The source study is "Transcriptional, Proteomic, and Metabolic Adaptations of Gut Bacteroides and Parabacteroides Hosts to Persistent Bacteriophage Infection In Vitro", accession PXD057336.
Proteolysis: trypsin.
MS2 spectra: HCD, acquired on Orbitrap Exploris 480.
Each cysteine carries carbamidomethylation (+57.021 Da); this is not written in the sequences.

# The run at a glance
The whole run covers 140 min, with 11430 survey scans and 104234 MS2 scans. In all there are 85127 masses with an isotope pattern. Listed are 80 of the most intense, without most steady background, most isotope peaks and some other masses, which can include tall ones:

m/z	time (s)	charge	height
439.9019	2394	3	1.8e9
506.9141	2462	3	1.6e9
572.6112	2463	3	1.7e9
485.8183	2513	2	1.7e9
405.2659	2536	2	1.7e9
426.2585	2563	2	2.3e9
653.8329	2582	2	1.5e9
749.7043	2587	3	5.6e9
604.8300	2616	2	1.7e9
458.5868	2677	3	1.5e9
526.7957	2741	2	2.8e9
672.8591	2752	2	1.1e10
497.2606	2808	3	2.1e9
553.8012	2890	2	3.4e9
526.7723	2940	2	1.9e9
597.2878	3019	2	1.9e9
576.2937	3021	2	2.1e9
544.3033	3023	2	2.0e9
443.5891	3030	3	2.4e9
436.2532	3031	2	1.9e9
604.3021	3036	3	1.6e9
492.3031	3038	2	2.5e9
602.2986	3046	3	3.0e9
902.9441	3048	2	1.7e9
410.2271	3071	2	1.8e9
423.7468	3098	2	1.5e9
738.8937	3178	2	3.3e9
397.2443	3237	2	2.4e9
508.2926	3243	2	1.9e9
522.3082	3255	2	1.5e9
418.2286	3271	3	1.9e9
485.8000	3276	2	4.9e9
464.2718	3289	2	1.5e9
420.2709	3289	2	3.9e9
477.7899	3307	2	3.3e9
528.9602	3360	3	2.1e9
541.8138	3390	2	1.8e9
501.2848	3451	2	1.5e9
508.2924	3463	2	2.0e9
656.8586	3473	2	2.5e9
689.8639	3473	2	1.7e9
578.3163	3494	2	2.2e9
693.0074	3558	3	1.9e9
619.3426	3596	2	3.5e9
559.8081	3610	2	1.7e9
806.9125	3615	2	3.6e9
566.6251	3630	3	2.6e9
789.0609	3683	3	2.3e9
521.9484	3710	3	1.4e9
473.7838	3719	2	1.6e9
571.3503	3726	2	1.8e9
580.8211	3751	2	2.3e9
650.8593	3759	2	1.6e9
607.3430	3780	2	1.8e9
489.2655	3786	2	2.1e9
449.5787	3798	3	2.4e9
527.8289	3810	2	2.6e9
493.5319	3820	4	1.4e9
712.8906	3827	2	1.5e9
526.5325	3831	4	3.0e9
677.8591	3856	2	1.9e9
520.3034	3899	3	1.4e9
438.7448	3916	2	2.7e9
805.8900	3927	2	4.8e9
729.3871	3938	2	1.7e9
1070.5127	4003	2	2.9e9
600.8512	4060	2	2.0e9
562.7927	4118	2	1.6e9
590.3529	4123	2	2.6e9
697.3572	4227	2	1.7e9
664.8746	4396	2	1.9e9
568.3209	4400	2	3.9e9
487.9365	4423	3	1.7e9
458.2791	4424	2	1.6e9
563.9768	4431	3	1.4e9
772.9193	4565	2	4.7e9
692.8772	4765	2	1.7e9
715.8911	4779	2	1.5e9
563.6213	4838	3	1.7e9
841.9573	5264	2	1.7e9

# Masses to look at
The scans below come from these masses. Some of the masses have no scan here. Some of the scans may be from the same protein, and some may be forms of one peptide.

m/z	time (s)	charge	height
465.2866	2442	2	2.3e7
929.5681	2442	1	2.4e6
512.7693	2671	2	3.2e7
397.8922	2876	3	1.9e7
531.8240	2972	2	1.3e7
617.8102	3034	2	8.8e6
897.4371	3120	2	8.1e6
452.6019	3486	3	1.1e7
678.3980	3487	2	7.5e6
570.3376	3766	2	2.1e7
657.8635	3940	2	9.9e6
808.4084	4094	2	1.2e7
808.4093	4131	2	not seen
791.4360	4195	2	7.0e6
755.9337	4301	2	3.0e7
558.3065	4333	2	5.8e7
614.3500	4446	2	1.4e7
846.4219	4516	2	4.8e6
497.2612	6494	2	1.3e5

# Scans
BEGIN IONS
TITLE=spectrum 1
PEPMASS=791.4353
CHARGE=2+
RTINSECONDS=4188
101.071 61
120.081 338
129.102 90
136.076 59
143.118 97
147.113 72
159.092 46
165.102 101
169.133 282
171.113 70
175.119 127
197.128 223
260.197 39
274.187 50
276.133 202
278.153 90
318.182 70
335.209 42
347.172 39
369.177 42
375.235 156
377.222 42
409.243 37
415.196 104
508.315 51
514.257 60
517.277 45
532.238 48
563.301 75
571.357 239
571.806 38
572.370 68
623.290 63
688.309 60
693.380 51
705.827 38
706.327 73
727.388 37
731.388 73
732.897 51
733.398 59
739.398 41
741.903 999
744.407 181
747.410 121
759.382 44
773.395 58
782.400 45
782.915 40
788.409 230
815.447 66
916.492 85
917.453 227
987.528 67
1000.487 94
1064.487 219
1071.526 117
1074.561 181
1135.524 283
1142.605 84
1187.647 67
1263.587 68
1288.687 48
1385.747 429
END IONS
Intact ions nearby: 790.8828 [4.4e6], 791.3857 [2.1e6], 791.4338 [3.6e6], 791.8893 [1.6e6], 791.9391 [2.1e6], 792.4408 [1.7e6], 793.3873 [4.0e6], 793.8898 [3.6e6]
Putative IDs:
- VPPTLSATAPLQQMK (99%)
Assignments: imm. Q = 101.071; y1-H2O = 129.102; y1 = 147.113; a2 = 169.133; b2 = 197.128; y2 = 278.153; b4-H2O = 377.222; int(PPTL) = 409.243; b5 = 508.315; y13^2 = 693.380; y6-NH3 = 727.388; y14-H2O^2 = 732.897; y14-H2O^2 isotope = 733.398; y14^2 = 741.903; y6 = 744.407; y7 = 815.447; y8 = 916.492; y9 = 987.528; y10 = 1074.561; y11 = 1187.647; y12 = 1288.687; y13 = 1385.747
Probable second peptide in the scan: GIFQAM(ox)EGCPVTVR (2+), giving b2 = 171.113; y1 = 175.119; y2 = 274.187; b3 = 318.182; y3 = 375.235; b5 = 517.277; y5 = 571.357; y6 = 731.388; y7 = 788.409; y8 = 917.453; y9 = 1064.487; y10 = 1135.524; y11 = 1263.587

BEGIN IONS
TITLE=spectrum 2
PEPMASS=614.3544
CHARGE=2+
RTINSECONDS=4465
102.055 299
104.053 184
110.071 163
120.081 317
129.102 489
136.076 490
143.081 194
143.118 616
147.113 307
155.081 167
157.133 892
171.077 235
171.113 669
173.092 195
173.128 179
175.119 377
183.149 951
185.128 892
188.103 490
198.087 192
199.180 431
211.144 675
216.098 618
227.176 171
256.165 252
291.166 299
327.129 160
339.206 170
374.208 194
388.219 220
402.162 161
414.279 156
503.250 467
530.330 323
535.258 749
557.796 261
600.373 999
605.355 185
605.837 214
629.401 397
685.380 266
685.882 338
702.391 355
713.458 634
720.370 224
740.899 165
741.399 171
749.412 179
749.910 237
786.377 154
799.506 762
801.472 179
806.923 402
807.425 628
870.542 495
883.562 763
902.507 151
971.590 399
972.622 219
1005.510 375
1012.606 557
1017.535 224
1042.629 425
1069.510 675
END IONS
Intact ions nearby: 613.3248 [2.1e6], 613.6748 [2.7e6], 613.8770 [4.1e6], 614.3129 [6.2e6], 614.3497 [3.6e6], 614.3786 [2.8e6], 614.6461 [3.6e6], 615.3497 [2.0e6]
Putative IDs:
- NTEGILPLVSGK (90%)
Assignments: imm. E = 102.055; y1-H2O = 129.102; y1 = 147.113; a2 = 188.103; b2-H2O = 198.087; b2 = 216.098; y3 = 291.166; b3-H2O = 327.129; b4 = 402.162; y6 = 600.373; prec-NH3^2 = 605.837; y7 = 713.458; y9 = 883.562; y10 = 1012.606
Probable second peptide in the scan: ALATAGLVGNIVK (2+), giving b2 = 185.128; b3 = 256.165; y5 = 530.330; y6 = 629.401; y8 = 799.506; y9 = 870.542; y10 = 971.590; y11 = 1042.629

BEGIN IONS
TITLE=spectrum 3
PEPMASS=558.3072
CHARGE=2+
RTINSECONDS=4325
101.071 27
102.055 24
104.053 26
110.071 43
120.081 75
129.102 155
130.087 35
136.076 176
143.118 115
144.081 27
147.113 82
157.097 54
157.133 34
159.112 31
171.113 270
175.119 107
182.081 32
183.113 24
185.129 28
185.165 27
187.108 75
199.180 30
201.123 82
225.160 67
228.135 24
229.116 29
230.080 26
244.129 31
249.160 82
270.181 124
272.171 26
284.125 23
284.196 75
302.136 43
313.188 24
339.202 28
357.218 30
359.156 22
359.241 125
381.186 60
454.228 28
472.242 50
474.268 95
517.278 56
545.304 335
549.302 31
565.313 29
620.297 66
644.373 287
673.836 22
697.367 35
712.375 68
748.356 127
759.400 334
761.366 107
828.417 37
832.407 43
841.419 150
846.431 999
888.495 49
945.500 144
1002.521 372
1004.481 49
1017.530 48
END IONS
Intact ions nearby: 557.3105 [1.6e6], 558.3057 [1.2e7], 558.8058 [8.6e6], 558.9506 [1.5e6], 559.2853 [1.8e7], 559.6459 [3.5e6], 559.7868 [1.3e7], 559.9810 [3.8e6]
Putative IDs:
- LGVSDVADAIR (99%)
Assignments: int(GV-CO) = 129.102; a2 = 143.118; int(GV) = 157.097; int(AI-CO) = 157.133; int(VS-CO) = 159.112; b2 = 171.113; y1 = 175.119; int(AI) = 185.129; int(VS) = 187.108; int(GVS) = 244.129; b3 = 270.181; int(VSD-H2O) = 284.125; int(VSD) = 302.136; b4-H2O = 339.202; b4 = 357.218; int(GVSD) = 359.156; y3 = 359.241; b5-H2O = 454.228; b5 = 472.242; y4 = 474.268; y5 = 545.304; prec-H2O^2 = 549.302; y6 = 644.373; y7 = 759.400; b9 = 828.417; y8 = 846.431; y9 = 945.500; y10 = 1002.521
Probable second peptide in the scan: GLLAPM(ox)PWSK (2+), giving y1 = 147.113; b3 = 284.196; y4 = 517.278; y6 = 761.366; y7 = 832.407

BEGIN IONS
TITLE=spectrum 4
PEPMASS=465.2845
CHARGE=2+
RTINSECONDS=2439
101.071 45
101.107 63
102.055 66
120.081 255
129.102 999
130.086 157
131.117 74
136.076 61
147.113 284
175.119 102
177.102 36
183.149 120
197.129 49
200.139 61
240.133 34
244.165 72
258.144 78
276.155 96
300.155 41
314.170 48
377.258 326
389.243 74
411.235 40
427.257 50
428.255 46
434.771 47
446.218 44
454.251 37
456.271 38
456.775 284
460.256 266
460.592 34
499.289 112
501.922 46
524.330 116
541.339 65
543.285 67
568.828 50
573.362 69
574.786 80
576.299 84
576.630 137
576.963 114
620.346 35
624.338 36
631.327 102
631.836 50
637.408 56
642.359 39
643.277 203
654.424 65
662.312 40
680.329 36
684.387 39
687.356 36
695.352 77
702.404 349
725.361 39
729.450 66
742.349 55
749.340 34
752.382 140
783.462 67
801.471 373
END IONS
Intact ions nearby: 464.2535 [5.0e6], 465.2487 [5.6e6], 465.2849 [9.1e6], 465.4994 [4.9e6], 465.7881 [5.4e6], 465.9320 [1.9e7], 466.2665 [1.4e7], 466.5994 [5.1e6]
Putative IDs:
- KVEALLEK (90%)
Assignments: a1 = 101.107; imm. E = 102.055; y1-H2O = 129.102; y1-NH3 = 130.086; y1 = 147.113; y2-H2O = 258.144; y2 = 276.155; int(VEA) = 300.155; int(EAL) = 314.170; y3 = 389.243; int(EALL) = 427.257; b4 = 428.255; prec-NH3^2 = 456.775; b5 = 541.339; y5 = 573.362; b6 = 654.424; y6-H2O = 684.387; y6 = 702.404; b7 = 783.462; y7 = 801.471

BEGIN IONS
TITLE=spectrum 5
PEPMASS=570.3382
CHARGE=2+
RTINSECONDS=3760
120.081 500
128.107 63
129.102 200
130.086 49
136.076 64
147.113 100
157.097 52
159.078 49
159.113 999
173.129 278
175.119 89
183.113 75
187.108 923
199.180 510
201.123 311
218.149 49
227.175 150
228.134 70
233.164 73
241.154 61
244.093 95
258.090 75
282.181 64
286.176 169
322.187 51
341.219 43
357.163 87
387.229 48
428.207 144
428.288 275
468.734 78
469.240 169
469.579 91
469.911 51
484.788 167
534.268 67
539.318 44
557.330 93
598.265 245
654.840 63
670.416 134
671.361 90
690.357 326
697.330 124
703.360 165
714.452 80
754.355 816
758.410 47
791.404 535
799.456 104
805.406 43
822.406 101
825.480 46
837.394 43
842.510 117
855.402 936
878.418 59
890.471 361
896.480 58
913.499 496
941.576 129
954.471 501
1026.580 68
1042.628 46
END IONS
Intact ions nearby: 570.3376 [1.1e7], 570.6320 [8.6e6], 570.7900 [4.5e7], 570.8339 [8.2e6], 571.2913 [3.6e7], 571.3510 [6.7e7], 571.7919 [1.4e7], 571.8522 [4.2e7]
Putative IDs:
- IINEIEPLAK (99%)
Assignments: y1-H2O = 129.102; y1-NH3 = 130.086; y1 = 147.113; a2 = 199.180; y2-NH3 = 201.123; y2 = 218.149; b2 = 227.175; int(PLA) = 282.181; b3 = 341.219; y4 = 428.288; y5-H2O = 539.318; y5 = 557.330; y6 = 670.416; y7 = 799.456; y8-NH3 = 896.480; y8 = 913.499; y9 = 1026.580
Probable second peptide in the scan: SVVTGVEM(ox)FR (2+), giving y1 = 175.119; b2 = 187.108; b3 = 286.176; y2 = 322.187; y4 = 598.265; y5 = 697.330; y6 = 754.355; y7 = 855.402; y8 = 954.471

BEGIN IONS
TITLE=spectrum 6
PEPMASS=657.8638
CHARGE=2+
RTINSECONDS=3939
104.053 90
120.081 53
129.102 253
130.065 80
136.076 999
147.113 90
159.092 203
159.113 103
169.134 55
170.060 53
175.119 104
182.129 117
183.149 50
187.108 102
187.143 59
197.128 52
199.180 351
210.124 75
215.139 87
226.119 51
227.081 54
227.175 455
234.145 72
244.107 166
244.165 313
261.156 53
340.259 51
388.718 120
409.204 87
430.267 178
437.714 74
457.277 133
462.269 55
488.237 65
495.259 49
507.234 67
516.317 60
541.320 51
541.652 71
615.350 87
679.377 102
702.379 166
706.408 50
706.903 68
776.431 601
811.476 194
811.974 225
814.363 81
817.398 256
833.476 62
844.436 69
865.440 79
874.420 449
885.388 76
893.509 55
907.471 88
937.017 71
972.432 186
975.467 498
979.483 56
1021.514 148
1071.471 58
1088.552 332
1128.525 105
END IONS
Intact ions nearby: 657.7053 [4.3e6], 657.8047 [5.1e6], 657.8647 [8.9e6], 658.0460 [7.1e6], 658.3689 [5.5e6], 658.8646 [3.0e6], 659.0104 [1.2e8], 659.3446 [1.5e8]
Putative IDs:
- ILLTGPNVNSMR (99%)
Assignments: imm. M = 104.053; y1 = 175.119; a2 = 199.180; b2 = 227.175; b3 = 340.259; y7^2 = 409.204; y8^2 = 437.714; y9^2 = 488.237; y4 = 507.234; y7 = 817.398; y8 = 874.420; y9 = 975.467; y10 = 1088.552

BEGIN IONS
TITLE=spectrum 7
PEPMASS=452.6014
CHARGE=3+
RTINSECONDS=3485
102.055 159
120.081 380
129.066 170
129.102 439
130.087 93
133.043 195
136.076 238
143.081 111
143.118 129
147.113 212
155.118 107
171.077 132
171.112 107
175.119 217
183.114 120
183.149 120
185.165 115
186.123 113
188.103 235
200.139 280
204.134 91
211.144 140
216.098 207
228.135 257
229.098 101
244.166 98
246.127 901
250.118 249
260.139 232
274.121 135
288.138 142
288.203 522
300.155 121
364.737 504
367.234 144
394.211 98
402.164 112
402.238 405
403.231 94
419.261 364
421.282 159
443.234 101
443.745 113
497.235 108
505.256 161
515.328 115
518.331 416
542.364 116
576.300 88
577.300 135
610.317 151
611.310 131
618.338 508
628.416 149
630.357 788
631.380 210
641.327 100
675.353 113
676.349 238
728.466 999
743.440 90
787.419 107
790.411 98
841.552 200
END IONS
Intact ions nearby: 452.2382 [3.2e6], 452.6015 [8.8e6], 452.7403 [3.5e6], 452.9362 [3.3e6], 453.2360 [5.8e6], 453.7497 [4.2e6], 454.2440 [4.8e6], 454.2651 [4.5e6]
Relative to scan 2, the neutral mass is about 128.09 Da heavier. Shared peaks include scan 2's b2, b4 and y1. Shifted by that mass: scan 2's y3 to 419.261 (y4 here), y6 to 728.466 (y7 here), y7 to 841.552 (y8 here).
Putative IDs:
- NTEGILPLVSGKK (98%)
Assignments: imm. E = 102.055; y1-H2O = 129.102; y1-NH3 = 130.087; y1 = 147.113; a2 = 188.103; b2 = 216.098; int(EGI) = 300.155; y7^2 = 364.737; b4 = 402.164; y4-NH3 = 402.238; y4 = 419.261; y8^2 = 421.282; b5-H2O = 497.235; y5 = 518.331; b6-H2O = 610.317; y7 = 728.466; y8 = 841.552

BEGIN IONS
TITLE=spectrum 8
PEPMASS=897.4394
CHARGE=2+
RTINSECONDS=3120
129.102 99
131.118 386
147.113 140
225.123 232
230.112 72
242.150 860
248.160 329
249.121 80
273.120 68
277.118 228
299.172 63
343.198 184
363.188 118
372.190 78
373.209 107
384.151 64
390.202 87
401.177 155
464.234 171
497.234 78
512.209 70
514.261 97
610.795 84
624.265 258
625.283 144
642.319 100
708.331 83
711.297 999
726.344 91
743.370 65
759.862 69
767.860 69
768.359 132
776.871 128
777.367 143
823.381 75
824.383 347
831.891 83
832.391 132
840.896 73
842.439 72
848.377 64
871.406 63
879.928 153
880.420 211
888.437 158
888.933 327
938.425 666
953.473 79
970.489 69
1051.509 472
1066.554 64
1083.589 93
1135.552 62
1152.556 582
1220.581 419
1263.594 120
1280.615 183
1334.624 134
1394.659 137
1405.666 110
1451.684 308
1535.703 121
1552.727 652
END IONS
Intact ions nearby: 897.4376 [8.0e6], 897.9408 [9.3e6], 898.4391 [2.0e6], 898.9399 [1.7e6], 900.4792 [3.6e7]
Putative IDs:
- IQTGNQTLNISCTDTK (99%)
Assignments: y1-H2O = 129.102; y1 = 147.113; b2-NH3 = 225.123; int(QT) = 230.112; b2 = 242.150; y2 = 248.160; int(TGN) = 273.120; b3 = 343.198; y3 = 363.188; int(QTGN) = 401.177; y4 = 464.234; b5-NH3 = 497.234; b5 = 514.261; y5 = 624.265; b6 = 642.319; y6 = 711.297; y13^2 = 726.344; b7 = 743.370; y14-H2O^2 = 767.860; y14-NH3^2 = 768.359; y14^2 = 776.871; y14^2 isotope = 777.367; y7 = 824.383; y15-H2O^2 = 831.891; y15-NH3^2 = 832.391; y15^2 = 840.896; prec-H2O^2 = 888.437; prec-NH3^2 = 888.933; y8 = 938.425; b9-NH3 = 953.473; b9 = 970.489; y9 = 1051.509; b10-NH3 = 1066.554; b10 = 1083.589; y10 = 1152.556; y11-NH3 = 1263.594; y11 = 1280.615; y12 = 1394.659; y13 = 1451.684; y14-NH3 = 1535.703; y14 = 1552.727
Probable second peptide in the scan: EFIANPYNDETKPEK (2+), giving b2 = 277.118; y3 = 373.209; b3 = 390.202; y10 = 1220.581; y11 = 1334.624; y12 = 1405.666

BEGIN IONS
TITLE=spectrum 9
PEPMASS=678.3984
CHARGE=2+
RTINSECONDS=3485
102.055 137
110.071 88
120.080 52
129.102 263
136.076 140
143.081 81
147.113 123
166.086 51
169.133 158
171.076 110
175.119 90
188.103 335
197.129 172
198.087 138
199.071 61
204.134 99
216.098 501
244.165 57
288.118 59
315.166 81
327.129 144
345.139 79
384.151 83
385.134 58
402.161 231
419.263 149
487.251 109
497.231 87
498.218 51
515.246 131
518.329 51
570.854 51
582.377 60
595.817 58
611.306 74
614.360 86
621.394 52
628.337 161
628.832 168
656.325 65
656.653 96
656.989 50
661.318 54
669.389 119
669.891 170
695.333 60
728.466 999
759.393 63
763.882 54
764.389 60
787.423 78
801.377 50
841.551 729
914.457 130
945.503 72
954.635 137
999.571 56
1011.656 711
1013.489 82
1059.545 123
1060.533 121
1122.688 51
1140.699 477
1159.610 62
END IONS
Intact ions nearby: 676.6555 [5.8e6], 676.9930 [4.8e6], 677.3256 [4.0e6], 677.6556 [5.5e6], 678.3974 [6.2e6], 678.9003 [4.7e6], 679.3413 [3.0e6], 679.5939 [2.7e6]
Same neutral mass as scan 7, at another charge and at about the same time. The peaks in common include that scan's b2, b4, y1, y4, y5, y7 and y8.
Putative IDs:
- NTEGILPLVSGKK (99%)
Assignments: imm. E = 102.055; y1-H2O = 129.102; y1 = 147.113; a2 = 188.103; b2-H2O = 198.087; b2-NH3 = 199.071; b2 = 216.098; int(TEG) = 288.118; b3-H2O = 327.129; b3 = 345.139; b4-H2O = 384.151; b4-NH3 = 385.134; b4 = 402.161; y4 = 419.263; a5 = 487.251; b5-H2O = 497.231; b5-NH3 = 498.218; b5 = 515.246; y5 = 518.329; y11^2 = 570.854; b6-NH3 = 611.306; b6 = 628.337; prec-H2O^2 = 669.389; prec-NH3^2 = 669.891; y7 = 728.466; y8 = 841.551; y9 = 954.635; y10 = 1011.656; y11-H2O = 1122.688; y11 = 1140.699

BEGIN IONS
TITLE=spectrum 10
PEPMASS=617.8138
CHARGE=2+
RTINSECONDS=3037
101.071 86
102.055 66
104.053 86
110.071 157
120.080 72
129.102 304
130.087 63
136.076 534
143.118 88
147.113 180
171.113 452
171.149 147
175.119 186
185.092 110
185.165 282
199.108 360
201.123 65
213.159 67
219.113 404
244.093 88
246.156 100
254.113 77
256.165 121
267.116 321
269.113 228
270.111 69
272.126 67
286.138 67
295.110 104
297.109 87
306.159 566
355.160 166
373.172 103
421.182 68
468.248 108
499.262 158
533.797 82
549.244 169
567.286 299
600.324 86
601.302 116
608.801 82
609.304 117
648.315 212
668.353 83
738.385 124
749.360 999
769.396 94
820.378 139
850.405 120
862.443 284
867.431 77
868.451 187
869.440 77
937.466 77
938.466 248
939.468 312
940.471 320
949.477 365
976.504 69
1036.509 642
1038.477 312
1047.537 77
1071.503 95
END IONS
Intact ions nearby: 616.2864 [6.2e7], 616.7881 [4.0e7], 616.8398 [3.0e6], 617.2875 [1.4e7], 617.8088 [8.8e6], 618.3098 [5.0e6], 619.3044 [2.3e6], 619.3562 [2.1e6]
Putative IDs:
- TPSSITVQDMR (90%)
Assignments: imm. Q = 101.071; imm. M = 104.053; a2 = 171.113; y1 = 175.119; int(PS) = 185.092; b2 = 199.108; int(SI) = 201.123; int(QD) = 244.093; int(PSS-H2O) = 254.113; int(PSS) = 272.126; b3 = 286.138; y2 = 306.159; b4-H2O = 355.160; b4 = 373.172; y3 = 421.182; b5-H2O = 468.248; y4 = 549.244; y10^2 = 567.286; prec-H2O^2 = 608.801; prec-H2O^2 isotope = 609.304; y5 = 648.315; y6 = 749.360; y7 = 862.443; y8 = 949.477; y9 = 1036.509

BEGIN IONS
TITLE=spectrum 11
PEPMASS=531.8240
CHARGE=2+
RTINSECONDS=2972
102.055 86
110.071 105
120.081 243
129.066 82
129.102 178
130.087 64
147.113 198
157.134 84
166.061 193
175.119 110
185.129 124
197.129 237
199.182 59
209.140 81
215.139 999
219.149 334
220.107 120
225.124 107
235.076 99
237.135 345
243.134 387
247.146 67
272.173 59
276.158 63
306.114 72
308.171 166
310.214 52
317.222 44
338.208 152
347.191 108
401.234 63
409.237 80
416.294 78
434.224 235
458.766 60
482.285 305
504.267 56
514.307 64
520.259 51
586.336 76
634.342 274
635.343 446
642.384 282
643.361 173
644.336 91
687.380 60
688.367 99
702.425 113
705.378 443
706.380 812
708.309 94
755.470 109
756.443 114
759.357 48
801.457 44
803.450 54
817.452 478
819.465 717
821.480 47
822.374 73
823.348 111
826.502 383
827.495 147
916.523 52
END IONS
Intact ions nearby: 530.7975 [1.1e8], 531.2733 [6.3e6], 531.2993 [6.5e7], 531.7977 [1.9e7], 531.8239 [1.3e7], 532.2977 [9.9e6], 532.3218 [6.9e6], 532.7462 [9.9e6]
Putative IDs:
- VHAIPEVGIK (90%)
Assignments: imm. E = 102.055; imm. H = 110.071; y1-H2O = 129.102; y1-NH3 = 130.087; y1 = 147.113; a2 = 209.140; b2 = 237.135; b3 = 308.171; y3 = 317.222; y4 = 416.294; b9^2 = 458.766; y9^2 = 482.285; y6 = 642.384; y7 = 755.470; b8 = 803.450; y8 = 826.502; b9 = 916.523
Probable second peptide in the scan: EIIATVSAEK (2+), giving b2 = 243.134; y3 = 347.191; y4 = 434.224; y6 = 634.342; y7 = 705.378

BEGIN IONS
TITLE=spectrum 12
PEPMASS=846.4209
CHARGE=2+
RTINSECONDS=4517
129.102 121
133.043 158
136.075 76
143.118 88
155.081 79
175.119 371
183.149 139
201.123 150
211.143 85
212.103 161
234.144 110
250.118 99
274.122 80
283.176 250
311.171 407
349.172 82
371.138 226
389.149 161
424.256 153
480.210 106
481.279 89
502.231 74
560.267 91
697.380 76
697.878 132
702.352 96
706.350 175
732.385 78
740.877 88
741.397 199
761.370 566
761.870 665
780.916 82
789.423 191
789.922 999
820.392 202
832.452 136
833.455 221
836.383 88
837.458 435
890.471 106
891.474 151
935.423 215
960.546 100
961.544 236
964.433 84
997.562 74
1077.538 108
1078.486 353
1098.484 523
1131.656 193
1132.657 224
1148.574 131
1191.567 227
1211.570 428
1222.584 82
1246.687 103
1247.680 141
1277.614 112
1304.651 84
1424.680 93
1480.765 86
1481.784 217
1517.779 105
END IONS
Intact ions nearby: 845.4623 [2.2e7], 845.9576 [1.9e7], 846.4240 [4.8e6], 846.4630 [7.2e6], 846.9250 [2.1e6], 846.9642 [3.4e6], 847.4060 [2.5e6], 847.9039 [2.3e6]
Putative IDs:
- GLPGGVIYDNPYAAER (99%)
Assignments: imm. Y = 136.075; a2 = 143.118; y1 = 175.119; int(PGG) = 212.103; int(PGGV) = 311.171; int(PGGVI) = 424.256; b6 = 481.279; y6 = 706.350; y14^2 = 761.370; y14^2 isotope = 761.870; y7 = 820.392; y8 = 935.423; y9 = 1098.484; y10 = 1211.570; y13 = 1424.680
Probable second peptide in the scan: EVCLLNQENIMDSK (2+), giving y2 = 234.144; y3 = 349.172; b3 = 389.149; y4 = 480.210; b4 = 502.231; y7 = 836.383; y8 = 964.433; y9 = 1078.486; y10 = 1191.567; y11 = 1304.651

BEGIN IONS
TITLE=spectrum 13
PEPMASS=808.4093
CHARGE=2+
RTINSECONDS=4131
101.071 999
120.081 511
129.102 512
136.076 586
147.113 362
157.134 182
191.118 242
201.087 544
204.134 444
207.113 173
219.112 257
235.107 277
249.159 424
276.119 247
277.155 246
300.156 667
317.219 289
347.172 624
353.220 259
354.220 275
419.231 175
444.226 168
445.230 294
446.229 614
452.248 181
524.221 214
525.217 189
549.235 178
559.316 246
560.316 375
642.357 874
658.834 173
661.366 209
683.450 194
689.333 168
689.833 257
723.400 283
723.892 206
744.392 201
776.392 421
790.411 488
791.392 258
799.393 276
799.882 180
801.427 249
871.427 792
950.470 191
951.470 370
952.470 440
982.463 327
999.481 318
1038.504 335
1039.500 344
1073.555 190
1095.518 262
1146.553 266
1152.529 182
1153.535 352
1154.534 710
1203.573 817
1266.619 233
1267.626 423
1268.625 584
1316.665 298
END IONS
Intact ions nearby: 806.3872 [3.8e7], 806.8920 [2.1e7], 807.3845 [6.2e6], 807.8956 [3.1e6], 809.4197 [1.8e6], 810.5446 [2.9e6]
Putative IDs:
- EAVLGFQGGDPNNIGK (99%)
Assignments: imm. Q = 101.071; imm. F = 120.081; y1-H2O = 129.102; y1 = 147.113; b2 = 201.087; y2 = 204.134; b3 = 300.156; y3 = 317.219; b5-H2O = 452.248; y6 = 642.357; y13^2 = 658.834; y9 = 871.427; y10-NH3 = 982.463; y10 = 999.481; y11 = 1146.553; y12 = 1203.573; y13 = 1316.665

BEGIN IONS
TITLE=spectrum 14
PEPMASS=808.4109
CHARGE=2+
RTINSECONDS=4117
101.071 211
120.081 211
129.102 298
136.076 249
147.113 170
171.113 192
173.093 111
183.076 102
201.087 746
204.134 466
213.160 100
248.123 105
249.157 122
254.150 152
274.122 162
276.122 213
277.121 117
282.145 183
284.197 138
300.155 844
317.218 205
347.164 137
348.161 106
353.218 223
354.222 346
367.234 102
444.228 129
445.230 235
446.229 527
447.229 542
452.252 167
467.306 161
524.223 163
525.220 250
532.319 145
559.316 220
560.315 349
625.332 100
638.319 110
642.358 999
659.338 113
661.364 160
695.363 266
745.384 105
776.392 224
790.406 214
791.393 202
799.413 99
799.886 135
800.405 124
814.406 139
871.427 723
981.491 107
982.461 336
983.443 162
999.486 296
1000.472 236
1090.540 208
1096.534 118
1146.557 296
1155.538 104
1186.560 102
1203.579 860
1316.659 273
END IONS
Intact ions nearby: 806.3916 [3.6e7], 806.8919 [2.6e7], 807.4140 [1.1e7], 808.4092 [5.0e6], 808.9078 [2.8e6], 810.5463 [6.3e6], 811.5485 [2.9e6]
The same precursor as scan 13 and at about the same time. Shared peaks include scan 13's y2, y3, y6, y9, y10, y11, y12 and y13.
Putative IDs:
- EAVLGFQGGDPNNIGK (99%)
Assignments: imm. Q = 101.071; imm. F = 120.081; y1-H2O = 129.102; y1 = 147.113; int(AV) = 171.113; a2 = 173.093; b2-H2O = 183.076; b2 = 201.087; y2 = 204.134; int(VL) = 213.160; b3-H2O = 282.145; int(AVL) = 284.197; b3 = 300.155; y3 = 317.218; b5-H2O = 452.252; y6-NH3 = 625.332; y6 = 642.358; b7 = 745.384; y8 = 814.406; y9 = 871.427; y10-NH3 = 982.461; y10 = 999.486; y11 = 1146.557; y12 = 1203.579; y13 = 1316.659

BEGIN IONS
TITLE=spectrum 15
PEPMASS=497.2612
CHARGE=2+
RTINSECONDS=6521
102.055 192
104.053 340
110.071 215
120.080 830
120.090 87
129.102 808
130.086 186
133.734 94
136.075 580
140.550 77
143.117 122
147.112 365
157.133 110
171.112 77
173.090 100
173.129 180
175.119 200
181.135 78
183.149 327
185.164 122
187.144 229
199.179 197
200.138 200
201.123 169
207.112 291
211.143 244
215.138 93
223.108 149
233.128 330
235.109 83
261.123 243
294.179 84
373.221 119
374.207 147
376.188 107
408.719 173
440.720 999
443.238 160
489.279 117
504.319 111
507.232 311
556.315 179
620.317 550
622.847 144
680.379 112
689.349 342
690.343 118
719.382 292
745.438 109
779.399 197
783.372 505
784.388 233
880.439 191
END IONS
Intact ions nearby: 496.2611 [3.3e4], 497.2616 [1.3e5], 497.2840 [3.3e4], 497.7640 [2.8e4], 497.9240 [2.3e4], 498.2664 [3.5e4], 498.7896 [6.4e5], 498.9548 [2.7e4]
Putative IDs: unidentified

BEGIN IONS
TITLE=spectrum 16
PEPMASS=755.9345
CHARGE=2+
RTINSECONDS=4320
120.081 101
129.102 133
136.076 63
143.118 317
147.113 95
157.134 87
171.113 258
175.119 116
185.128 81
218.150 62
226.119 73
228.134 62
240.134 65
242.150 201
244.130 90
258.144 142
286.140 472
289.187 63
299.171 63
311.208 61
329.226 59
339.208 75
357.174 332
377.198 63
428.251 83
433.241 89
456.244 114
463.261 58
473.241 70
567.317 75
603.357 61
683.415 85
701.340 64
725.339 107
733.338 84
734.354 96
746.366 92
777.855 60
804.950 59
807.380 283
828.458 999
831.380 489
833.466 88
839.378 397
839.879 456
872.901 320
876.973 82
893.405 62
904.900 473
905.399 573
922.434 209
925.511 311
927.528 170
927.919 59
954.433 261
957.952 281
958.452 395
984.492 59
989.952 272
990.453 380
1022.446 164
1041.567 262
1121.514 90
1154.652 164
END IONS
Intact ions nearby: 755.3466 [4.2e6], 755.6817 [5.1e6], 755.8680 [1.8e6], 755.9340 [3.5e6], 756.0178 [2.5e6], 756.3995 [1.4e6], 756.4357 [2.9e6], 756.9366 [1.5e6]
Putative IDs:
- VGSILNVPQGIAQSK (99%)
Assignments: a2 = 129.102; y1 = 147.113; b3-H2O = 226.119; int(GSI-H2O) = 240.134; int(GIA) = 242.150; b3 = 244.130; int(GSI) = 258.144; int(QGI) = 299.171; int(SILN) = 428.251; y4 = 433.241; b6-NH3 = 567.317; b7 = 683.415; y8 = 828.458; y9 = 927.528; y10 = 1041.567; y11 = 1154.652

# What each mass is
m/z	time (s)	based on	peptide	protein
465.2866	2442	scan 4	KVEALLEK	beta-glucosidase (A0AB37MB26)
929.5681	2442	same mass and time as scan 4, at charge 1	KVEALLEK	beta-glucosidase (A0AB37MB26)
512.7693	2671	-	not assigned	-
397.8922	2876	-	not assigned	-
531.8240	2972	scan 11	VHAIPEVGIK	TonB-dependent receptor (A0AAQ0LJZ1)
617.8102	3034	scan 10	TPSSITVQDMR	beta-glucosidase (A0AB37MB26)
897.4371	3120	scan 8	IQTGNQTLNISCTDTK	beta-glucosidase (A0AB37MB26)
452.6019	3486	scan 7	NTEGILPLVSGKK	beta-glucosidase (A0AB37MB26)
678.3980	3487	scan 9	NTEGILPLVSGKK	beta-glucosidase (A0AB37MB26)
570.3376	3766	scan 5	IINEIEPLAK	beta-glucosidase (A0AB37MB26)
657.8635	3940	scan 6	ILLTGPNVNSMR	beta-glucosidase (A0AB37MB26)
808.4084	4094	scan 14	EAVLGFQGGDPNNIGK	beta-glucosidase (A0AB37MB26)
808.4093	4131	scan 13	EAVLGFQGGDPNNIGK	beta-glucosidase (A0AB37MB26)
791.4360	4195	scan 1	VPPTLSATAPLQQMK	TonB-dependent receptor (A0AAQ0LJZ1)
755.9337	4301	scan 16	VGSILNVPQGIAQSK	beta-glucosidase (A0AB37MB26)
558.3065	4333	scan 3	LGVSDVADAIR	TonB-dependent receptor (A0AAQ0LJZ1)
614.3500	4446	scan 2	NTEGILPLVSGK	beta-glucosidase (A0AB37MB26)
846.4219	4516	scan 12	GLPGGVIYDNPYAAER	TonB-dependent receptor (A0AAQ0LJZ1)
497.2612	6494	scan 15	not assigned	-

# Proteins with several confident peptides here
- Scans 1, 3, 11 and 12: 4 peptides of TonB-dependent receptor (DWX27_21235, A0AAQ0LJZ1, Bacteroides intestinalis). These scans cover residues 40-49, 53-67, 74-84 and 274-289 of its 670 residues.
- Scans 2, 4, 5, 6, 7, 8, 9, 10, 13, 14 and 16: 9 peptides of beta-glucosidase (DWZ32_09260, A0AB37MB26, Bacteroides intestinalis). These scans cover residues 37-44, 88-102, 210-225, 248-258, 422-446, 569-578 and 755-770 of its 778 residues.